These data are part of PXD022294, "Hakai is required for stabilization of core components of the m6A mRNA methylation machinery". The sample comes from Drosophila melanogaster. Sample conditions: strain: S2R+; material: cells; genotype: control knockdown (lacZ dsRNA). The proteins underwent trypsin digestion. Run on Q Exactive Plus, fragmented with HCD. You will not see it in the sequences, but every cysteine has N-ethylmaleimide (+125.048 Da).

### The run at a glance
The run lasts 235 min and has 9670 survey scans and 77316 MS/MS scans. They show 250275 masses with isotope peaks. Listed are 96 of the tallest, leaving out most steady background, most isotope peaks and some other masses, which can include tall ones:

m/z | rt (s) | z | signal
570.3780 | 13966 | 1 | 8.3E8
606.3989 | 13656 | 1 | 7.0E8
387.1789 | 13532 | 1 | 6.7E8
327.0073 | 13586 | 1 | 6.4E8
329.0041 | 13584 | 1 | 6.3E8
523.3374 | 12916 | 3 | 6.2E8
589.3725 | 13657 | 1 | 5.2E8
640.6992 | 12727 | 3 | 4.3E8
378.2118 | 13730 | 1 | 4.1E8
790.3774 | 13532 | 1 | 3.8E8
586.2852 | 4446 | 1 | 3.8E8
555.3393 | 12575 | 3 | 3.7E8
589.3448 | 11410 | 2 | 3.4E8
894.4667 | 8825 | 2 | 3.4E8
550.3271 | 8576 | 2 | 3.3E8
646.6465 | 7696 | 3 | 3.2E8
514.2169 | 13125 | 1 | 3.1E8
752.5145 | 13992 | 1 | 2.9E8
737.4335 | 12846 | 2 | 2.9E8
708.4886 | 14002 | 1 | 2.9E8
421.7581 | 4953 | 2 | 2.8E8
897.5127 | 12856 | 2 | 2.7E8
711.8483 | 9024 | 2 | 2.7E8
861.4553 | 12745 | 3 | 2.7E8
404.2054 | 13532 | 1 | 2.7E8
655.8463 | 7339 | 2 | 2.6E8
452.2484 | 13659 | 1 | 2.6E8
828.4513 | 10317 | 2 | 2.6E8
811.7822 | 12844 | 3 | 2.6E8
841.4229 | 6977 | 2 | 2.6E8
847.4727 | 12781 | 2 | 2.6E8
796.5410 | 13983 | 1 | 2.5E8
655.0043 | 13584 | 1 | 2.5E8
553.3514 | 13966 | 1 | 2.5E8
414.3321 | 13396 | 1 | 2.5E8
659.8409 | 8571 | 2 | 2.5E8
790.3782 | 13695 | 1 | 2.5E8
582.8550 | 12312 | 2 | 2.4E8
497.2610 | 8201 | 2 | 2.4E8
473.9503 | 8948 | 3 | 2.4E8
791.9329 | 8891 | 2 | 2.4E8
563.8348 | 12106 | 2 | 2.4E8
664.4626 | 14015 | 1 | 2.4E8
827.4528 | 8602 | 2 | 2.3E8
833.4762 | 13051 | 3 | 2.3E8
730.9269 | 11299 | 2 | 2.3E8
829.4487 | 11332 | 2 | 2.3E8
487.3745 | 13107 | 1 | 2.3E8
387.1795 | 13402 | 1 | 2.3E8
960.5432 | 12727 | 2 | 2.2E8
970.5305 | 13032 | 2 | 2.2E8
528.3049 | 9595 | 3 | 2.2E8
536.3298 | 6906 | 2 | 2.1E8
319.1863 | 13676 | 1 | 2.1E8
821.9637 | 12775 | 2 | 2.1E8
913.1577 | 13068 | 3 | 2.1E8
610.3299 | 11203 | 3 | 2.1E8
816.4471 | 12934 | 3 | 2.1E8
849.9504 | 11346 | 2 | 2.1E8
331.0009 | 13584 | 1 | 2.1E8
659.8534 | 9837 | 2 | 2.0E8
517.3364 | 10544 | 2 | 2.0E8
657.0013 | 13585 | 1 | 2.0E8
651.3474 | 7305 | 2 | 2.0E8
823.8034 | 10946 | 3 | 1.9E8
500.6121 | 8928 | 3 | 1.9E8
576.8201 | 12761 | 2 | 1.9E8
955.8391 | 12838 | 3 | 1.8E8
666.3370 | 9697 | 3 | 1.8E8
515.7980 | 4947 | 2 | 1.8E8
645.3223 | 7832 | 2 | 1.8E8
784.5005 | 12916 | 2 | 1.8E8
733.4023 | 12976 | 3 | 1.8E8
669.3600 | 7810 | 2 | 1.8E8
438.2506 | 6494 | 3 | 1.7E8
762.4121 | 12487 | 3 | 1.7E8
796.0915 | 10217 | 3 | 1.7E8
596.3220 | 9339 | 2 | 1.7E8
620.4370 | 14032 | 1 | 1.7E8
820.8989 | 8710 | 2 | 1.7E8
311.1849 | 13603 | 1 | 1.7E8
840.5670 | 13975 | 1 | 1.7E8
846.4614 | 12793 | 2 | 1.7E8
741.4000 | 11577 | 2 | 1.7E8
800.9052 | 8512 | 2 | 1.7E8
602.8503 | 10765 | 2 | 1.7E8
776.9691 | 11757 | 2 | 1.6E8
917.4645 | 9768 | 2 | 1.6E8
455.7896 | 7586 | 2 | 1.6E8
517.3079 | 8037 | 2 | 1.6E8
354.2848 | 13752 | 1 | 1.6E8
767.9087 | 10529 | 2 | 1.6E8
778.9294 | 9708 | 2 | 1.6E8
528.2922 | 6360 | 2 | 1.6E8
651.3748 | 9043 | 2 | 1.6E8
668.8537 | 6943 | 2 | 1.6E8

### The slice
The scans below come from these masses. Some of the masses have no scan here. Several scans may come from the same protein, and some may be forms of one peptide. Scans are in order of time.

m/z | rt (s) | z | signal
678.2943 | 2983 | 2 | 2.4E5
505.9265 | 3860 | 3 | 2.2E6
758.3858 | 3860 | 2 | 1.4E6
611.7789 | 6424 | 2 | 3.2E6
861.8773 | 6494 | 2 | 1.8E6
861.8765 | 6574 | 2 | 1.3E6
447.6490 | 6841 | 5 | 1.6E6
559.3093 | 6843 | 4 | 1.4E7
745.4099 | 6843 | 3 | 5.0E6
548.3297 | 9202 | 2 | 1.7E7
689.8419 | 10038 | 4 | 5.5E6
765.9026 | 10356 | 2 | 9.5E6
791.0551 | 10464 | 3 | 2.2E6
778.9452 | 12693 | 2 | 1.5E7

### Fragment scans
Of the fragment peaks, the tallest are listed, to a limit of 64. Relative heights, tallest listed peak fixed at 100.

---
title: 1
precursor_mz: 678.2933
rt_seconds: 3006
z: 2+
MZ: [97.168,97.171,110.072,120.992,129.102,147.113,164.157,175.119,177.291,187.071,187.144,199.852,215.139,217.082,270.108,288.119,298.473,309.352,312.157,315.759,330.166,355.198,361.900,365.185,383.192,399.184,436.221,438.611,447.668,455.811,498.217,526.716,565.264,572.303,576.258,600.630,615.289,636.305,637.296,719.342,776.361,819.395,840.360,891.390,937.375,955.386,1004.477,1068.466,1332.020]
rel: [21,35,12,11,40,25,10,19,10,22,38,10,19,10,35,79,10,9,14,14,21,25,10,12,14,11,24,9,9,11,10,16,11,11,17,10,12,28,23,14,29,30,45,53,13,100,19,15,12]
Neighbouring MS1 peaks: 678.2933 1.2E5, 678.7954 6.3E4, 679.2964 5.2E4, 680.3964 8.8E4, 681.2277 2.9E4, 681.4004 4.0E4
Plausible peptides:
1) ADTLDGM(ox)AEAM(ox)AK [0.99]
Fragment assignments:
129.102,y(1)-H2O+
147.113,y(1)+
187.071,b(2)+
187.144,int TL-CO
215.139,int TL
217.082,int DT
270.108,b(3)-H2O+
288.119,b(3)+
312.157,int DTL-H2O
330.166,int DTL
365.185,y(3)+
383.192,b(4)-H2O+
436.221,y(4)+
498.217,b(5)-H2O+
565.264,y(5)+
572.303,y(6)-CH4SO+
576.258,y(11)-H2O++
636.305,y(6)+
719.342,y(7)-CH4SO+
776.361,y(8)-CH4SO+
840.360,y(8)+
891.390,y(9)-CH4SO+
937.375,y(9)-H2O+
955.386,y(9)+
1004.477,y(10)-CH4SO+
1068.466,y(10)+

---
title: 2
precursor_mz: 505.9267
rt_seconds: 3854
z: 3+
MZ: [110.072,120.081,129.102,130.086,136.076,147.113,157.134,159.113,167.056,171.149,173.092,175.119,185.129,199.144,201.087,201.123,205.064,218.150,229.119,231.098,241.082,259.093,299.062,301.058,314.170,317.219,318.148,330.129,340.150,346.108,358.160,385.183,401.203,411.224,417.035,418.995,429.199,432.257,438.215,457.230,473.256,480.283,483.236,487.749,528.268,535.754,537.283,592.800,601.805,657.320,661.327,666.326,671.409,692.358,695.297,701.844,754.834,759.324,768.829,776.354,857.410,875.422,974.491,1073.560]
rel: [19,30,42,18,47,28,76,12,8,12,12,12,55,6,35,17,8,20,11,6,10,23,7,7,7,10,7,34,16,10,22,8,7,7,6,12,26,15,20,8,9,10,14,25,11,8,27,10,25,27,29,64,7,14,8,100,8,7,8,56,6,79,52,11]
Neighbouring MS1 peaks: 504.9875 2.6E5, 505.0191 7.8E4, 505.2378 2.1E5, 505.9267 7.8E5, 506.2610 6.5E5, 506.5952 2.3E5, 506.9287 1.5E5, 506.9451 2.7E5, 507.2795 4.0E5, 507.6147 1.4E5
Plausible peptides:
1) IAEEVVVDNDREK [0.99]
Fragment assignments:
129.102,y(1)-H2O+
130.086,y(1)-NH3+
147.113,y(1)+
157.134,a(2)+
171.149,int VV-CO
173.092,int AE-CO
185.129,b(2)+
199.144,int VV
201.087,int AE
201.123,int EV-CO
229.119,int EV
231.098,int EE-CO
241.082,int EE-H2O
259.093,int EE
314.170,b(3)+
330.129,int AEE
340.150,int EEV-H2O
358.160,int EEV
429.199,int AEEV
432.257,y(3)+
438.215,y(7)++
457.230,int EEVV
487.749,y(8)++
537.283,y(9)++
592.800,y(10)-H2O++
601.805,y(10)++
657.320,y(11)-H2O++
661.327,y(5)+
666.326,y(11)++
701.844,y(12)++
759.324,y(6)-NH3+
776.354,y(6)+
857.410,y(7)-H2O+
875.422,y(7)+
974.491,y(8)+
1073.560,y(9)+

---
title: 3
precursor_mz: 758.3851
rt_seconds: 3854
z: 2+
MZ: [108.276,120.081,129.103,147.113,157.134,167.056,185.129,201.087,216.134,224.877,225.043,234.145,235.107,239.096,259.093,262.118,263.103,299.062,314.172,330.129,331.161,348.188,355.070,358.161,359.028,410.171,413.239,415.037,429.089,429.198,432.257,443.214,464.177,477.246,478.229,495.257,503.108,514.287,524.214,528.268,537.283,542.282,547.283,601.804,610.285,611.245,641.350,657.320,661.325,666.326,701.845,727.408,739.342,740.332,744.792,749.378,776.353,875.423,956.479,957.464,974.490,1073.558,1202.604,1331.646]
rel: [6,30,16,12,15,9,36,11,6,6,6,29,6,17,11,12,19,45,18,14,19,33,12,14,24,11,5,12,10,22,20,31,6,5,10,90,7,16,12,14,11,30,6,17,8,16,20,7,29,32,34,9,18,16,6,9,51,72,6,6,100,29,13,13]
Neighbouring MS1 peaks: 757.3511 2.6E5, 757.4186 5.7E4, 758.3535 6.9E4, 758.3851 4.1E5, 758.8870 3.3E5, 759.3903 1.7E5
The same neutral mass as scan 2, at another charge and at about the same time. The peaks in common include that scan's y(6)+, y(7)+, y(8)+, y(9)+, y(9)++, y(10)++, y(11)++ and y(12)++.
Plausible peptides:
1) IAEEVVVDNDREK [0.99]
Fragment assignments:
129.103,y(1)-H2O+
147.113,y(1)+
157.134,a(2)+
185.129,b(2)+
201.087,int AE
259.093,int EE
314.172,b(3)+
330.129,int AEE
358.161,int EEV
413.239,int VVVD
429.198,int AEEV
432.257,y(3)+
443.214,b(4)+
514.287,a(5)+
537.283,y(9)++
542.282,b(5)+
547.283,y(4)+
601.804,y(10)++
641.350,b(6)+
657.320,y(11)-H2O++
661.325,y(5)+
666.326,y(11)++
701.845,y(12)++
749.378,precursor-H2O++
776.353,y(6)+
875.423,y(7)+
956.479,y(8)-H2O+
957.464,y(8)-NH3+
974.490,y(8)+
1073.558,y(9)+
1202.604,y(10)+
1331.646,y(11)+

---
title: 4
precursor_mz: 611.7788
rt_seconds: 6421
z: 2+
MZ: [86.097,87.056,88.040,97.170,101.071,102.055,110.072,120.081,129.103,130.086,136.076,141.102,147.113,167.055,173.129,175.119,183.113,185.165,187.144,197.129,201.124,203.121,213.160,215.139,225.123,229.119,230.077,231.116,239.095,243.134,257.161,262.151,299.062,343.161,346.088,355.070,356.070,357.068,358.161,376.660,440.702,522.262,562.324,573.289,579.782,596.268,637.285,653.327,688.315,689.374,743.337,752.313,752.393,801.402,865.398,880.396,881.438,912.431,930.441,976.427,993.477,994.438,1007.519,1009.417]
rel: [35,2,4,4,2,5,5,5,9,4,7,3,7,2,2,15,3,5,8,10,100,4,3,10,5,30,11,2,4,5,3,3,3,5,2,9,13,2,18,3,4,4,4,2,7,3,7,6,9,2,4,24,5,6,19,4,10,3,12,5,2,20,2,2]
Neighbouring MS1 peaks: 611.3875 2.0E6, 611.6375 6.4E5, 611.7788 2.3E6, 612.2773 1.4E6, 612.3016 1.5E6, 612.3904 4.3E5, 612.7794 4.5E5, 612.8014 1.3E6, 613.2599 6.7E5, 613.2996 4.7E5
Plausible peptides:
1) DIEIDDDM(ox)LK [0.99]
Fragment assignments:
86.097,Imm-L/I
88.040,a(1)+
102.055,Imm-E
129.103,y(1)-H2O+
130.086,y(1)-NH3+
147.113,y(1)+
201.124,a(2)+
215.139,int IE-CO
225.123,int IE-H2O
229.119,b(2)+
243.134,int IE
346.088,int DDD
358.161,b(3)+
376.660,y(6)++
522.262,y(4)+
573.289,y(5)-CH4SO+
579.782,precursor-CH4SO++
637.285,y(5)+
688.315,y(6)-CH4SO+
752.313,y(6)+
801.402,y(7)-CH4SO+
865.398,y(7)+
930.441,y(8)-CH4SO+
976.427,y(8)-H2O+
994.438,y(8)+

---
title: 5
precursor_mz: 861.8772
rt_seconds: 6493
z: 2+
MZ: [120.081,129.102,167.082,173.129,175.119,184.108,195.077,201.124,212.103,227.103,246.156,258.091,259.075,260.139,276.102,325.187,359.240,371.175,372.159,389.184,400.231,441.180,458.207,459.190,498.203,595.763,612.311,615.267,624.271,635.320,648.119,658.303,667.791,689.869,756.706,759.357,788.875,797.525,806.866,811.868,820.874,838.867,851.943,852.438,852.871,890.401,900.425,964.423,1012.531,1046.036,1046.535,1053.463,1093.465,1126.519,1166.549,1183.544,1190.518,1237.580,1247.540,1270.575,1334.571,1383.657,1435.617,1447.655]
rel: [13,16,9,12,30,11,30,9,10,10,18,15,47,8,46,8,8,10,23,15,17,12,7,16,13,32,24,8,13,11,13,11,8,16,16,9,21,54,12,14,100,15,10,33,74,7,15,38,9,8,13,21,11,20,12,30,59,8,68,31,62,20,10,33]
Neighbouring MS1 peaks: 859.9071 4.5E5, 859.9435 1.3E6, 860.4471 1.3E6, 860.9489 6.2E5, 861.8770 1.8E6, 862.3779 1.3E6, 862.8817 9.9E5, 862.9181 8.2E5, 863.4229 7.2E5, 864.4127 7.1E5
Plausible peptides:
1) QM(ox)LSGPETCEM(ox)IAR [0.99]
Fragment assignments:
175.119,y(1)+
212.103,b(2)-CH4SO+
227.103,int PE
246.156,y(2)+
258.091,b(2)-H2O+
259.075,b(2)-NH3+
276.102,b(2)+
325.187,b(3)-CH4SO+
359.240,y(3)+
371.175,b(3)-H2O+
372.159,b(3)-NH3+
389.184,b(3)+
458.207,b(4)-H2O+
459.190,b(4)-NH3+
595.763,y(9)++
615.267,y(10)-H2O++
624.271,y(10)++
635.320,y(5)+
667.791,y(11)++
852.871,precursor-H2O++
900.425,y(7)-CH4SO+
964.423,y(7)+
1093.465,y(8)+
1126.519,y(9)-CH4SO+
1183.544,y(10)-CH4SO+
1190.518,y(9)+
1247.540,y(10)+
1270.575,y(11)-CH4SO+
1334.571,y(11)+
1383.657,y(12)-CH4SO+
1447.655,y(12)+
Looks chimeric with: VTANTAIYYDPDPQR/2 at m/z 862.42, with b(2)+ 201.124, y(3)+ 400.231, y(5)+ 612.311, y(7)+ 890.401, y(8)+ 1053.463, y(9)+ 1166.549, y(10)+ 1237.580

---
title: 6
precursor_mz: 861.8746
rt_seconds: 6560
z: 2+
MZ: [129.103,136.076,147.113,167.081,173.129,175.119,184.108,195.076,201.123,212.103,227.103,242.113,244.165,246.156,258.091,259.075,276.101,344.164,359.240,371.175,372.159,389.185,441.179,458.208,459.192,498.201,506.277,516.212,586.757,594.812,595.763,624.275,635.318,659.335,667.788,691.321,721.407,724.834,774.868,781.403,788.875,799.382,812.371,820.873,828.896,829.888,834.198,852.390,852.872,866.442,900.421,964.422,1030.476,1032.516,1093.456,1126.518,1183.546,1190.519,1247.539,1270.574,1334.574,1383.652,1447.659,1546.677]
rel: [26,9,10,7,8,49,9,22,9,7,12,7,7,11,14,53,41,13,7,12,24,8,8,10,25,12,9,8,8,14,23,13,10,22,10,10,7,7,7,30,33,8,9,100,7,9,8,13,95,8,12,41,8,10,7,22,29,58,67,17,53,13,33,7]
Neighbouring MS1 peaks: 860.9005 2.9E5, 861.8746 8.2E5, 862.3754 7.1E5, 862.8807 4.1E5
Same precursor as scan 5. Recurring here: scan 5's y(8)+, y(9)+, y(9)++, y(10)+, y(10)++, y(11)+, y(11)++ and y(12)+.
Plausible peptides:
1) QM(ox)LSGPETCEM(ox)IAR [0.99]
Fragment assignments:
173.129,int LS-CO
175.119,y(1)+
201.123,int LS
212.103,b(2)-CH4SO+
227.103,int PE
242.113,int SGP
246.156,y(2)+
258.091,b(2)-H2O+
259.075,b(2)-NH3+
276.101,b(2)+
359.240,y(3)+
371.175,b(3)-H2O+
372.159,b(3)-NH3+
389.185,b(3)+
458.208,b(4)-H2O+
459.192,b(4)-NH3+
506.277,y(4)+
516.212,b(5)-NH3+
586.757,y(9)-H2O++
595.763,y(9)++
624.275,y(10)++
635.318,y(5)+
667.788,y(11)++
799.382,y(6)-CH4SO+
852.872,precursor-H2O++
900.421,y(7)-CH4SO+
964.422,y(7)+
1093.456,y(8)+
1126.518,y(9)-CH4SO+
1183.546,y(10)-CH4SO+
1190.519,y(9)+
1247.539,y(10)+
1270.574,y(11)-CH4SO+
1334.574,y(11)+
1383.652,y(12)-CH4SO+
1447.659,y(12)+

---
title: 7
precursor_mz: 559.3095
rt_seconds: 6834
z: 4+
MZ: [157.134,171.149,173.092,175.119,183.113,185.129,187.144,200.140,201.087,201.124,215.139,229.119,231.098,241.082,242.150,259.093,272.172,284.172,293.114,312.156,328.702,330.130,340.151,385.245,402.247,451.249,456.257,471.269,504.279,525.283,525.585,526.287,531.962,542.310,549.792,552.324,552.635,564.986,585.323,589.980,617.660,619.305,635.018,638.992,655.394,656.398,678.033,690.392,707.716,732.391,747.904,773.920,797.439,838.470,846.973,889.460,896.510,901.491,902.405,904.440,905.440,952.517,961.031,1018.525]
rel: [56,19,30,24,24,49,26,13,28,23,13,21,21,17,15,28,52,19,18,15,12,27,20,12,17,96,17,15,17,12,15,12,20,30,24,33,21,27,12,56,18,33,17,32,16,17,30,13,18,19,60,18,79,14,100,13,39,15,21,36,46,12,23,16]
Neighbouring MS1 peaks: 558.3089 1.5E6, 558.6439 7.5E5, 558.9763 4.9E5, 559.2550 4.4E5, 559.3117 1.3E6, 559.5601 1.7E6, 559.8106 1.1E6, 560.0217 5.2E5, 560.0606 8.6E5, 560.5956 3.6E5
Compared with scan 2, this peptide measures about 718.45 Da heavier. Recurring here: that scan's b(2)+. Shifted by that mass, divided by the ion's charge: scan 2's y(7)++ to 797.439 (y(13)++ here), y(8)++ to 846.973 (y(14)++ here), y(9)++ to 896.510 (y(15)++ here), y(10)++ to 961.031 (y(16)++ here).
Plausible peptides:
1) IAEEVVVDNDREKLNLLHK [0.99]
Fragment assignments:
157.134,a(2)+
185.129,b(2)+
284.172,y(2)+
330.130,int AEE
531.962,y(13)+++
564.986,y(14)+++
690.392,y(11)++
707.716,y(18)+++
747.904,y(12)++
797.439,y(13)++
846.973,y(14)++
896.510,y(15)++
952.517,y(16)-NH3++
961.031,y(16)++

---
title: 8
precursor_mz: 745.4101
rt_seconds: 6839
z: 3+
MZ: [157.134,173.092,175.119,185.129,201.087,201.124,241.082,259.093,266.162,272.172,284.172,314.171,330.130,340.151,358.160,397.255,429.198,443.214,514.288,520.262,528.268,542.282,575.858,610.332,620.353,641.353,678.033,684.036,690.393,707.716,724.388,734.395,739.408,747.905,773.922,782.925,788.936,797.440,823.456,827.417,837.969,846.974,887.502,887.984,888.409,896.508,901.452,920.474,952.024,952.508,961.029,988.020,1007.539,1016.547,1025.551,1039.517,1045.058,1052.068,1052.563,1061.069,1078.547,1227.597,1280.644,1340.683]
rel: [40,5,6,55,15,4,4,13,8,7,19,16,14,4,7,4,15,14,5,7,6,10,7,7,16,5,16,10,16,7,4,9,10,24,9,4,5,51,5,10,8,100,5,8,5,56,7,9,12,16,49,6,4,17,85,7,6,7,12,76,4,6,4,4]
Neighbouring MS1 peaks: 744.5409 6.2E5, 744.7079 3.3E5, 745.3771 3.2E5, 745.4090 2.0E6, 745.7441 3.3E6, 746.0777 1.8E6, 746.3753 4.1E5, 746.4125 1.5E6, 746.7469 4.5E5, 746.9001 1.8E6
Same neutral mass as scan 7, in a different charge state and at about the same time. Shared peaks include scan 7's y(2)+, y(11)++, y(12)++, y(13)++, y(14)++, y(15)++, y(16)++ and y(18)+++.
Plausible peptides:
1) IAEEVVVDNDREKLNLLHK [0.99]
Fragment assignments:
157.134,a(2)+
173.092,int AE-CO
185.129,b(2)+
201.087,int AE
241.082,int EE-H2O
259.093,int EE
266.162,y(2)-H2O+
284.172,y(2)+
314.171,b(3)+
330.130,int AEE
340.151,int EEV-H2O
358.160,int EEV
397.255,y(3)+
429.198,int AEEV
443.214,b(4)+
514.288,a(5)+
542.282,b(5)+
575.858,y(9)++
641.353,b(6)+
684.036,y(17)+++
690.393,y(11)++
707.716,y(18)+++
739.408,precursor-H2O+++
747.905,y(12)++
797.440,y(13)++
837.969,y(14)-H2O++
846.974,y(14)++
887.502,y(15)-H2O++
896.508,y(15)++
952.024,y(16)-H2O++
952.508,y(16)-NH3++
961.029,y(16)++
1016.547,y(17)-H2O++
1025.551,y(17)++
1052.068,y(18)-H2O++
1052.563,y(18)-NH3++
1061.069,y(18)++

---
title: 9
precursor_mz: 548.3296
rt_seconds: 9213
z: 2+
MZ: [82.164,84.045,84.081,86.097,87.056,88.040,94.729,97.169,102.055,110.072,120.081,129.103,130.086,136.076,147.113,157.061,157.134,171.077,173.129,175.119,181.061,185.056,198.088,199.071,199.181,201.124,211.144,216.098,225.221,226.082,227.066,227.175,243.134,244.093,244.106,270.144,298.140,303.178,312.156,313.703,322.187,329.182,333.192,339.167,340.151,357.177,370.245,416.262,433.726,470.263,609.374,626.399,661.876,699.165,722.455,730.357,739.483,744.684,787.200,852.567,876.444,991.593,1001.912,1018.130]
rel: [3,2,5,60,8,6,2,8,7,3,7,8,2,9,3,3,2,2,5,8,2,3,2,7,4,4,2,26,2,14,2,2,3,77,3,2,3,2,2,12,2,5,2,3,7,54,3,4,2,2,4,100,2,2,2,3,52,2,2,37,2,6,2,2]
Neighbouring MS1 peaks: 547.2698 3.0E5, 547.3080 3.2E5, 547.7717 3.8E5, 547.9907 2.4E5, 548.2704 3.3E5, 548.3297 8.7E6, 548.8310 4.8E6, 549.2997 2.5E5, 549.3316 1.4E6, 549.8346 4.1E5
Plausible peptides:
1) NEILPLLQR [0.99]
Fragment assignments:
84.045,Imm-E-H2O
86.097,Imm-L/I
87.056,a(1)+
102.055,Imm-E
175.119,y(1)+
199.181,int IL-CO
211.144,int LP
216.098,a(2)+
226.082,b(2)-H2O+
227.066,b(2)-NH3+
227.175,int IL
243.134,int EI
244.093,b(2)+
303.178,y(2)+
313.703,y(5)++
329.182,a(3)+
339.167,b(3)-H2O+
340.151,b(3)-NH3+
357.177,b(3)+
370.245,y(6)++
416.262,y(3)+
470.263,b(4)+
609.374,y(5)-NH3+
626.399,y(5)+
722.455,y(6)-NH3+
739.483,y(6)+
852.567,y(7)+

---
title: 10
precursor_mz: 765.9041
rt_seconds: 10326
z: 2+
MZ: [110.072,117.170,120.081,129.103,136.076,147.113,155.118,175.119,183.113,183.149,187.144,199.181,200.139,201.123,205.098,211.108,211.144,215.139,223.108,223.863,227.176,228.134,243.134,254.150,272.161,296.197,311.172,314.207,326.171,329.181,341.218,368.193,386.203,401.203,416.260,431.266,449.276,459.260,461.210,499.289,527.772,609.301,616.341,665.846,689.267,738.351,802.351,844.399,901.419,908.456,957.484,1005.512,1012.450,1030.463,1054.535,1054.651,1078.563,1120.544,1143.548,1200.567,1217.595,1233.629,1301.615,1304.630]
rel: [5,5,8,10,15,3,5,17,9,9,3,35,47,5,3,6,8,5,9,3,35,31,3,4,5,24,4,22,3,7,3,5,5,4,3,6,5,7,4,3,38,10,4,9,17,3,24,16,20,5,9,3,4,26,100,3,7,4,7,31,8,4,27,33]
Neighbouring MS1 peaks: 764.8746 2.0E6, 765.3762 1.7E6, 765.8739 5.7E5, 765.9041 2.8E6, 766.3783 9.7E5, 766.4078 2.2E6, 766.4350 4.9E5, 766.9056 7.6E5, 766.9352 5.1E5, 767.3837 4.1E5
Plausible peptides:
1) LLSYPLCAEAAVR [0.99]
Fragment assignments:
136.076,Imm-Y
175.119,y(1)+
183.113,int LS-H2O
183.149,int PL-CO
199.181,a(2)+
201.123,int LS
211.144,int PL
227.176,b(2)+
296.197,b(3)-H2O+
314.207,b(3)+
416.260,y(4)+
459.260,b(4)-H2O+
527.772,y(9)++
609.301,y(10)++
616.341,y(6)+
844.399,y(7)+
957.484,y(8)+
1054.535,y(9)+
1200.567,y(10)-NH3+
1217.595,y(10)+
1304.630,y(11)+

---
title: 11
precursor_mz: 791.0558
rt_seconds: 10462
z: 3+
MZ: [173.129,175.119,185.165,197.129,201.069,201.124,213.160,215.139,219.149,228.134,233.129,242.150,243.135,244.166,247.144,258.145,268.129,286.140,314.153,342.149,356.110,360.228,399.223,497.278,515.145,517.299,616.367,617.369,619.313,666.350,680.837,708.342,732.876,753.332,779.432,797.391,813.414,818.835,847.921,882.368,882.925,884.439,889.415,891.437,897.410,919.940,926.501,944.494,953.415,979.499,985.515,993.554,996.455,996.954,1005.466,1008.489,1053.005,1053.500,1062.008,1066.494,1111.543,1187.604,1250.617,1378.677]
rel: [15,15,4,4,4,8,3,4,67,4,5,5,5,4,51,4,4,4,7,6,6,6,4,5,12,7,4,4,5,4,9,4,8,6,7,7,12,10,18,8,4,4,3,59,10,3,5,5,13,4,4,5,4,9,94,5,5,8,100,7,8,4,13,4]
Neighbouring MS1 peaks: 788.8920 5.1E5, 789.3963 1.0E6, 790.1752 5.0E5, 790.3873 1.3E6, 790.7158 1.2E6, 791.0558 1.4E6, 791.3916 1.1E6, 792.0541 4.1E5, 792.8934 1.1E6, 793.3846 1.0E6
Plausible peptides:
1) FVICSTENIEDEYKRLER via the M+2 peak [0.99]
Fragment assignments:
175.119,y(1)+
185.165,int VI-CO
213.160,int VI
215.139,int IE-CO
219.149,a(2)+
228.134,int NI
243.135,int IE
247.144,b(2)+
314.153,int IC-CO
342.149,int IC
360.228,b(3)+
497.278,y(7)++
619.313,y(9)++
708.342,y(16)+++
732.876,y(11)++
797.391,y(12)++
847.921,y(13)++
882.925,y(14)-NH3++
891.437,y(14)++
993.554,y(7)+
996.455,y(15)-H2O++
996.954,y(15)-NH3++
1005.466,y(15)++
1053.005,y(16)-H2O++
1053.500,y(16)-NH3++
1062.008,y(16)++
1111.543,y(17)++

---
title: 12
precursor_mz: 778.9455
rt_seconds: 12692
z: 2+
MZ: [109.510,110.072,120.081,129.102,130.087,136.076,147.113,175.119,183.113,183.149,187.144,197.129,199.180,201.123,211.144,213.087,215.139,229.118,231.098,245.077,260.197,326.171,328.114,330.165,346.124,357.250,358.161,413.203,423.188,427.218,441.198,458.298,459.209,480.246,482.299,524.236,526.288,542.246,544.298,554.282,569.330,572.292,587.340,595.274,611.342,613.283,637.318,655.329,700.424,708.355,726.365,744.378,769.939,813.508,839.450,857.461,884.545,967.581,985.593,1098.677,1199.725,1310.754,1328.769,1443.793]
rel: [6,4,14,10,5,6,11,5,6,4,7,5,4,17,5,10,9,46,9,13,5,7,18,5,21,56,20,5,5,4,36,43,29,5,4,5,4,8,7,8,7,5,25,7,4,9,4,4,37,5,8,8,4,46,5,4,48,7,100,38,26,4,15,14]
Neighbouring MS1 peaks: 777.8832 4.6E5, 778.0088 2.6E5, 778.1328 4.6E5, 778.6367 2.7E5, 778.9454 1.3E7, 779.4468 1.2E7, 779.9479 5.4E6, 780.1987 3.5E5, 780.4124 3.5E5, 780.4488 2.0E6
Plausible peptides:
1) IDETLTALLETPLK [0.99]
Fragment assignments:
129.102,y(1)-H2O+
130.087,y(1)-NH3+
147.113,y(1)+
183.149,int PL-CO
187.144,int TL-CO
197.129,int TL-H2O
201.123,a(2)+
211.144,int PL
213.087,int ET-H2O
215.139,int TL
229.118,b(2)+
231.098,int ET
245.077,int DE
260.197,y(2)+
328.114,int DET-H2O
330.165,a(3)+
346.124,int DET
357.250,y(3)+
358.161,b(3)+
441.198,b(4)-H2O+
458.298,y(4)+
459.209,b(4)+
544.298,a(5)+
554.282,b(5)-H2O+
569.330,y(5)-H2O+
572.292,b(5)+
587.340,y(5)+
655.329,b(6)-H2O+
700.424,y(6)+
726.365,b(7)-H2O+
744.378,b(7)+
769.939,precursor-H2O++
813.508,y(7)+
839.450,b(8)-H2O+
857.461,b(8)+
884.545,y(8)+
967.581,y(9)-H2O+
985.593,y(9)+
1098.677,y(10)+
1199.725,y(11)+
1310.754,y(12)-H2O+
1328.769,y(12)+
1443.793,y(13)+

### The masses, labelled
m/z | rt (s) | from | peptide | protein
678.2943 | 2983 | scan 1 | ADTLDGM(ox)AEAM(ox)AK | Ltn1
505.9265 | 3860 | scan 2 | IAEEVVVDNDREK | Ltn1
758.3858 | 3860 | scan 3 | IAEEVVVDNDREK | Ltn1
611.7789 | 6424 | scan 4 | DIEIDDDM(ox)LK | Ltn1
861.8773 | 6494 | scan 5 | QM(ox)LSGPETCEM(ox)IAR | Ltn1
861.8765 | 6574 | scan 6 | QM(ox)LSGPETCEM(ox)IAR | Ltn1
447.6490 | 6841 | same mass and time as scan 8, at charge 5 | IAEEVVVDNDREKLNLLHK | Ltn1
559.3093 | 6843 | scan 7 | IAEEVVVDNDREKLNLLHK | Ltn1
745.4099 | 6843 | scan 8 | IAEEVVVDNDREKLNLLHK | Ltn1
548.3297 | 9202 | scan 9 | NEILPLLQR | Ltn1
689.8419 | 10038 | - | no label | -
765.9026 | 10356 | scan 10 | LLSYPLCAEAAVR | Ltn1
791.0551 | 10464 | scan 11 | FVICSTENIEDEYKRLER via the M+2 peak | Ltn1
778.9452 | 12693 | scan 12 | IDETLTALLETPLK | Ltn1

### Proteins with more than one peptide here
- Scans 1, 2, 3, 4, 5, 6, 7, 8, 9, 10, 11 and 12: 9 peptides of E3 ubiquitin-protein ligase listerin (Ltn1, Q9VW09). These scans cover residues 702-747, 849-858, 875-919 and 955-963 of its 1747 residues.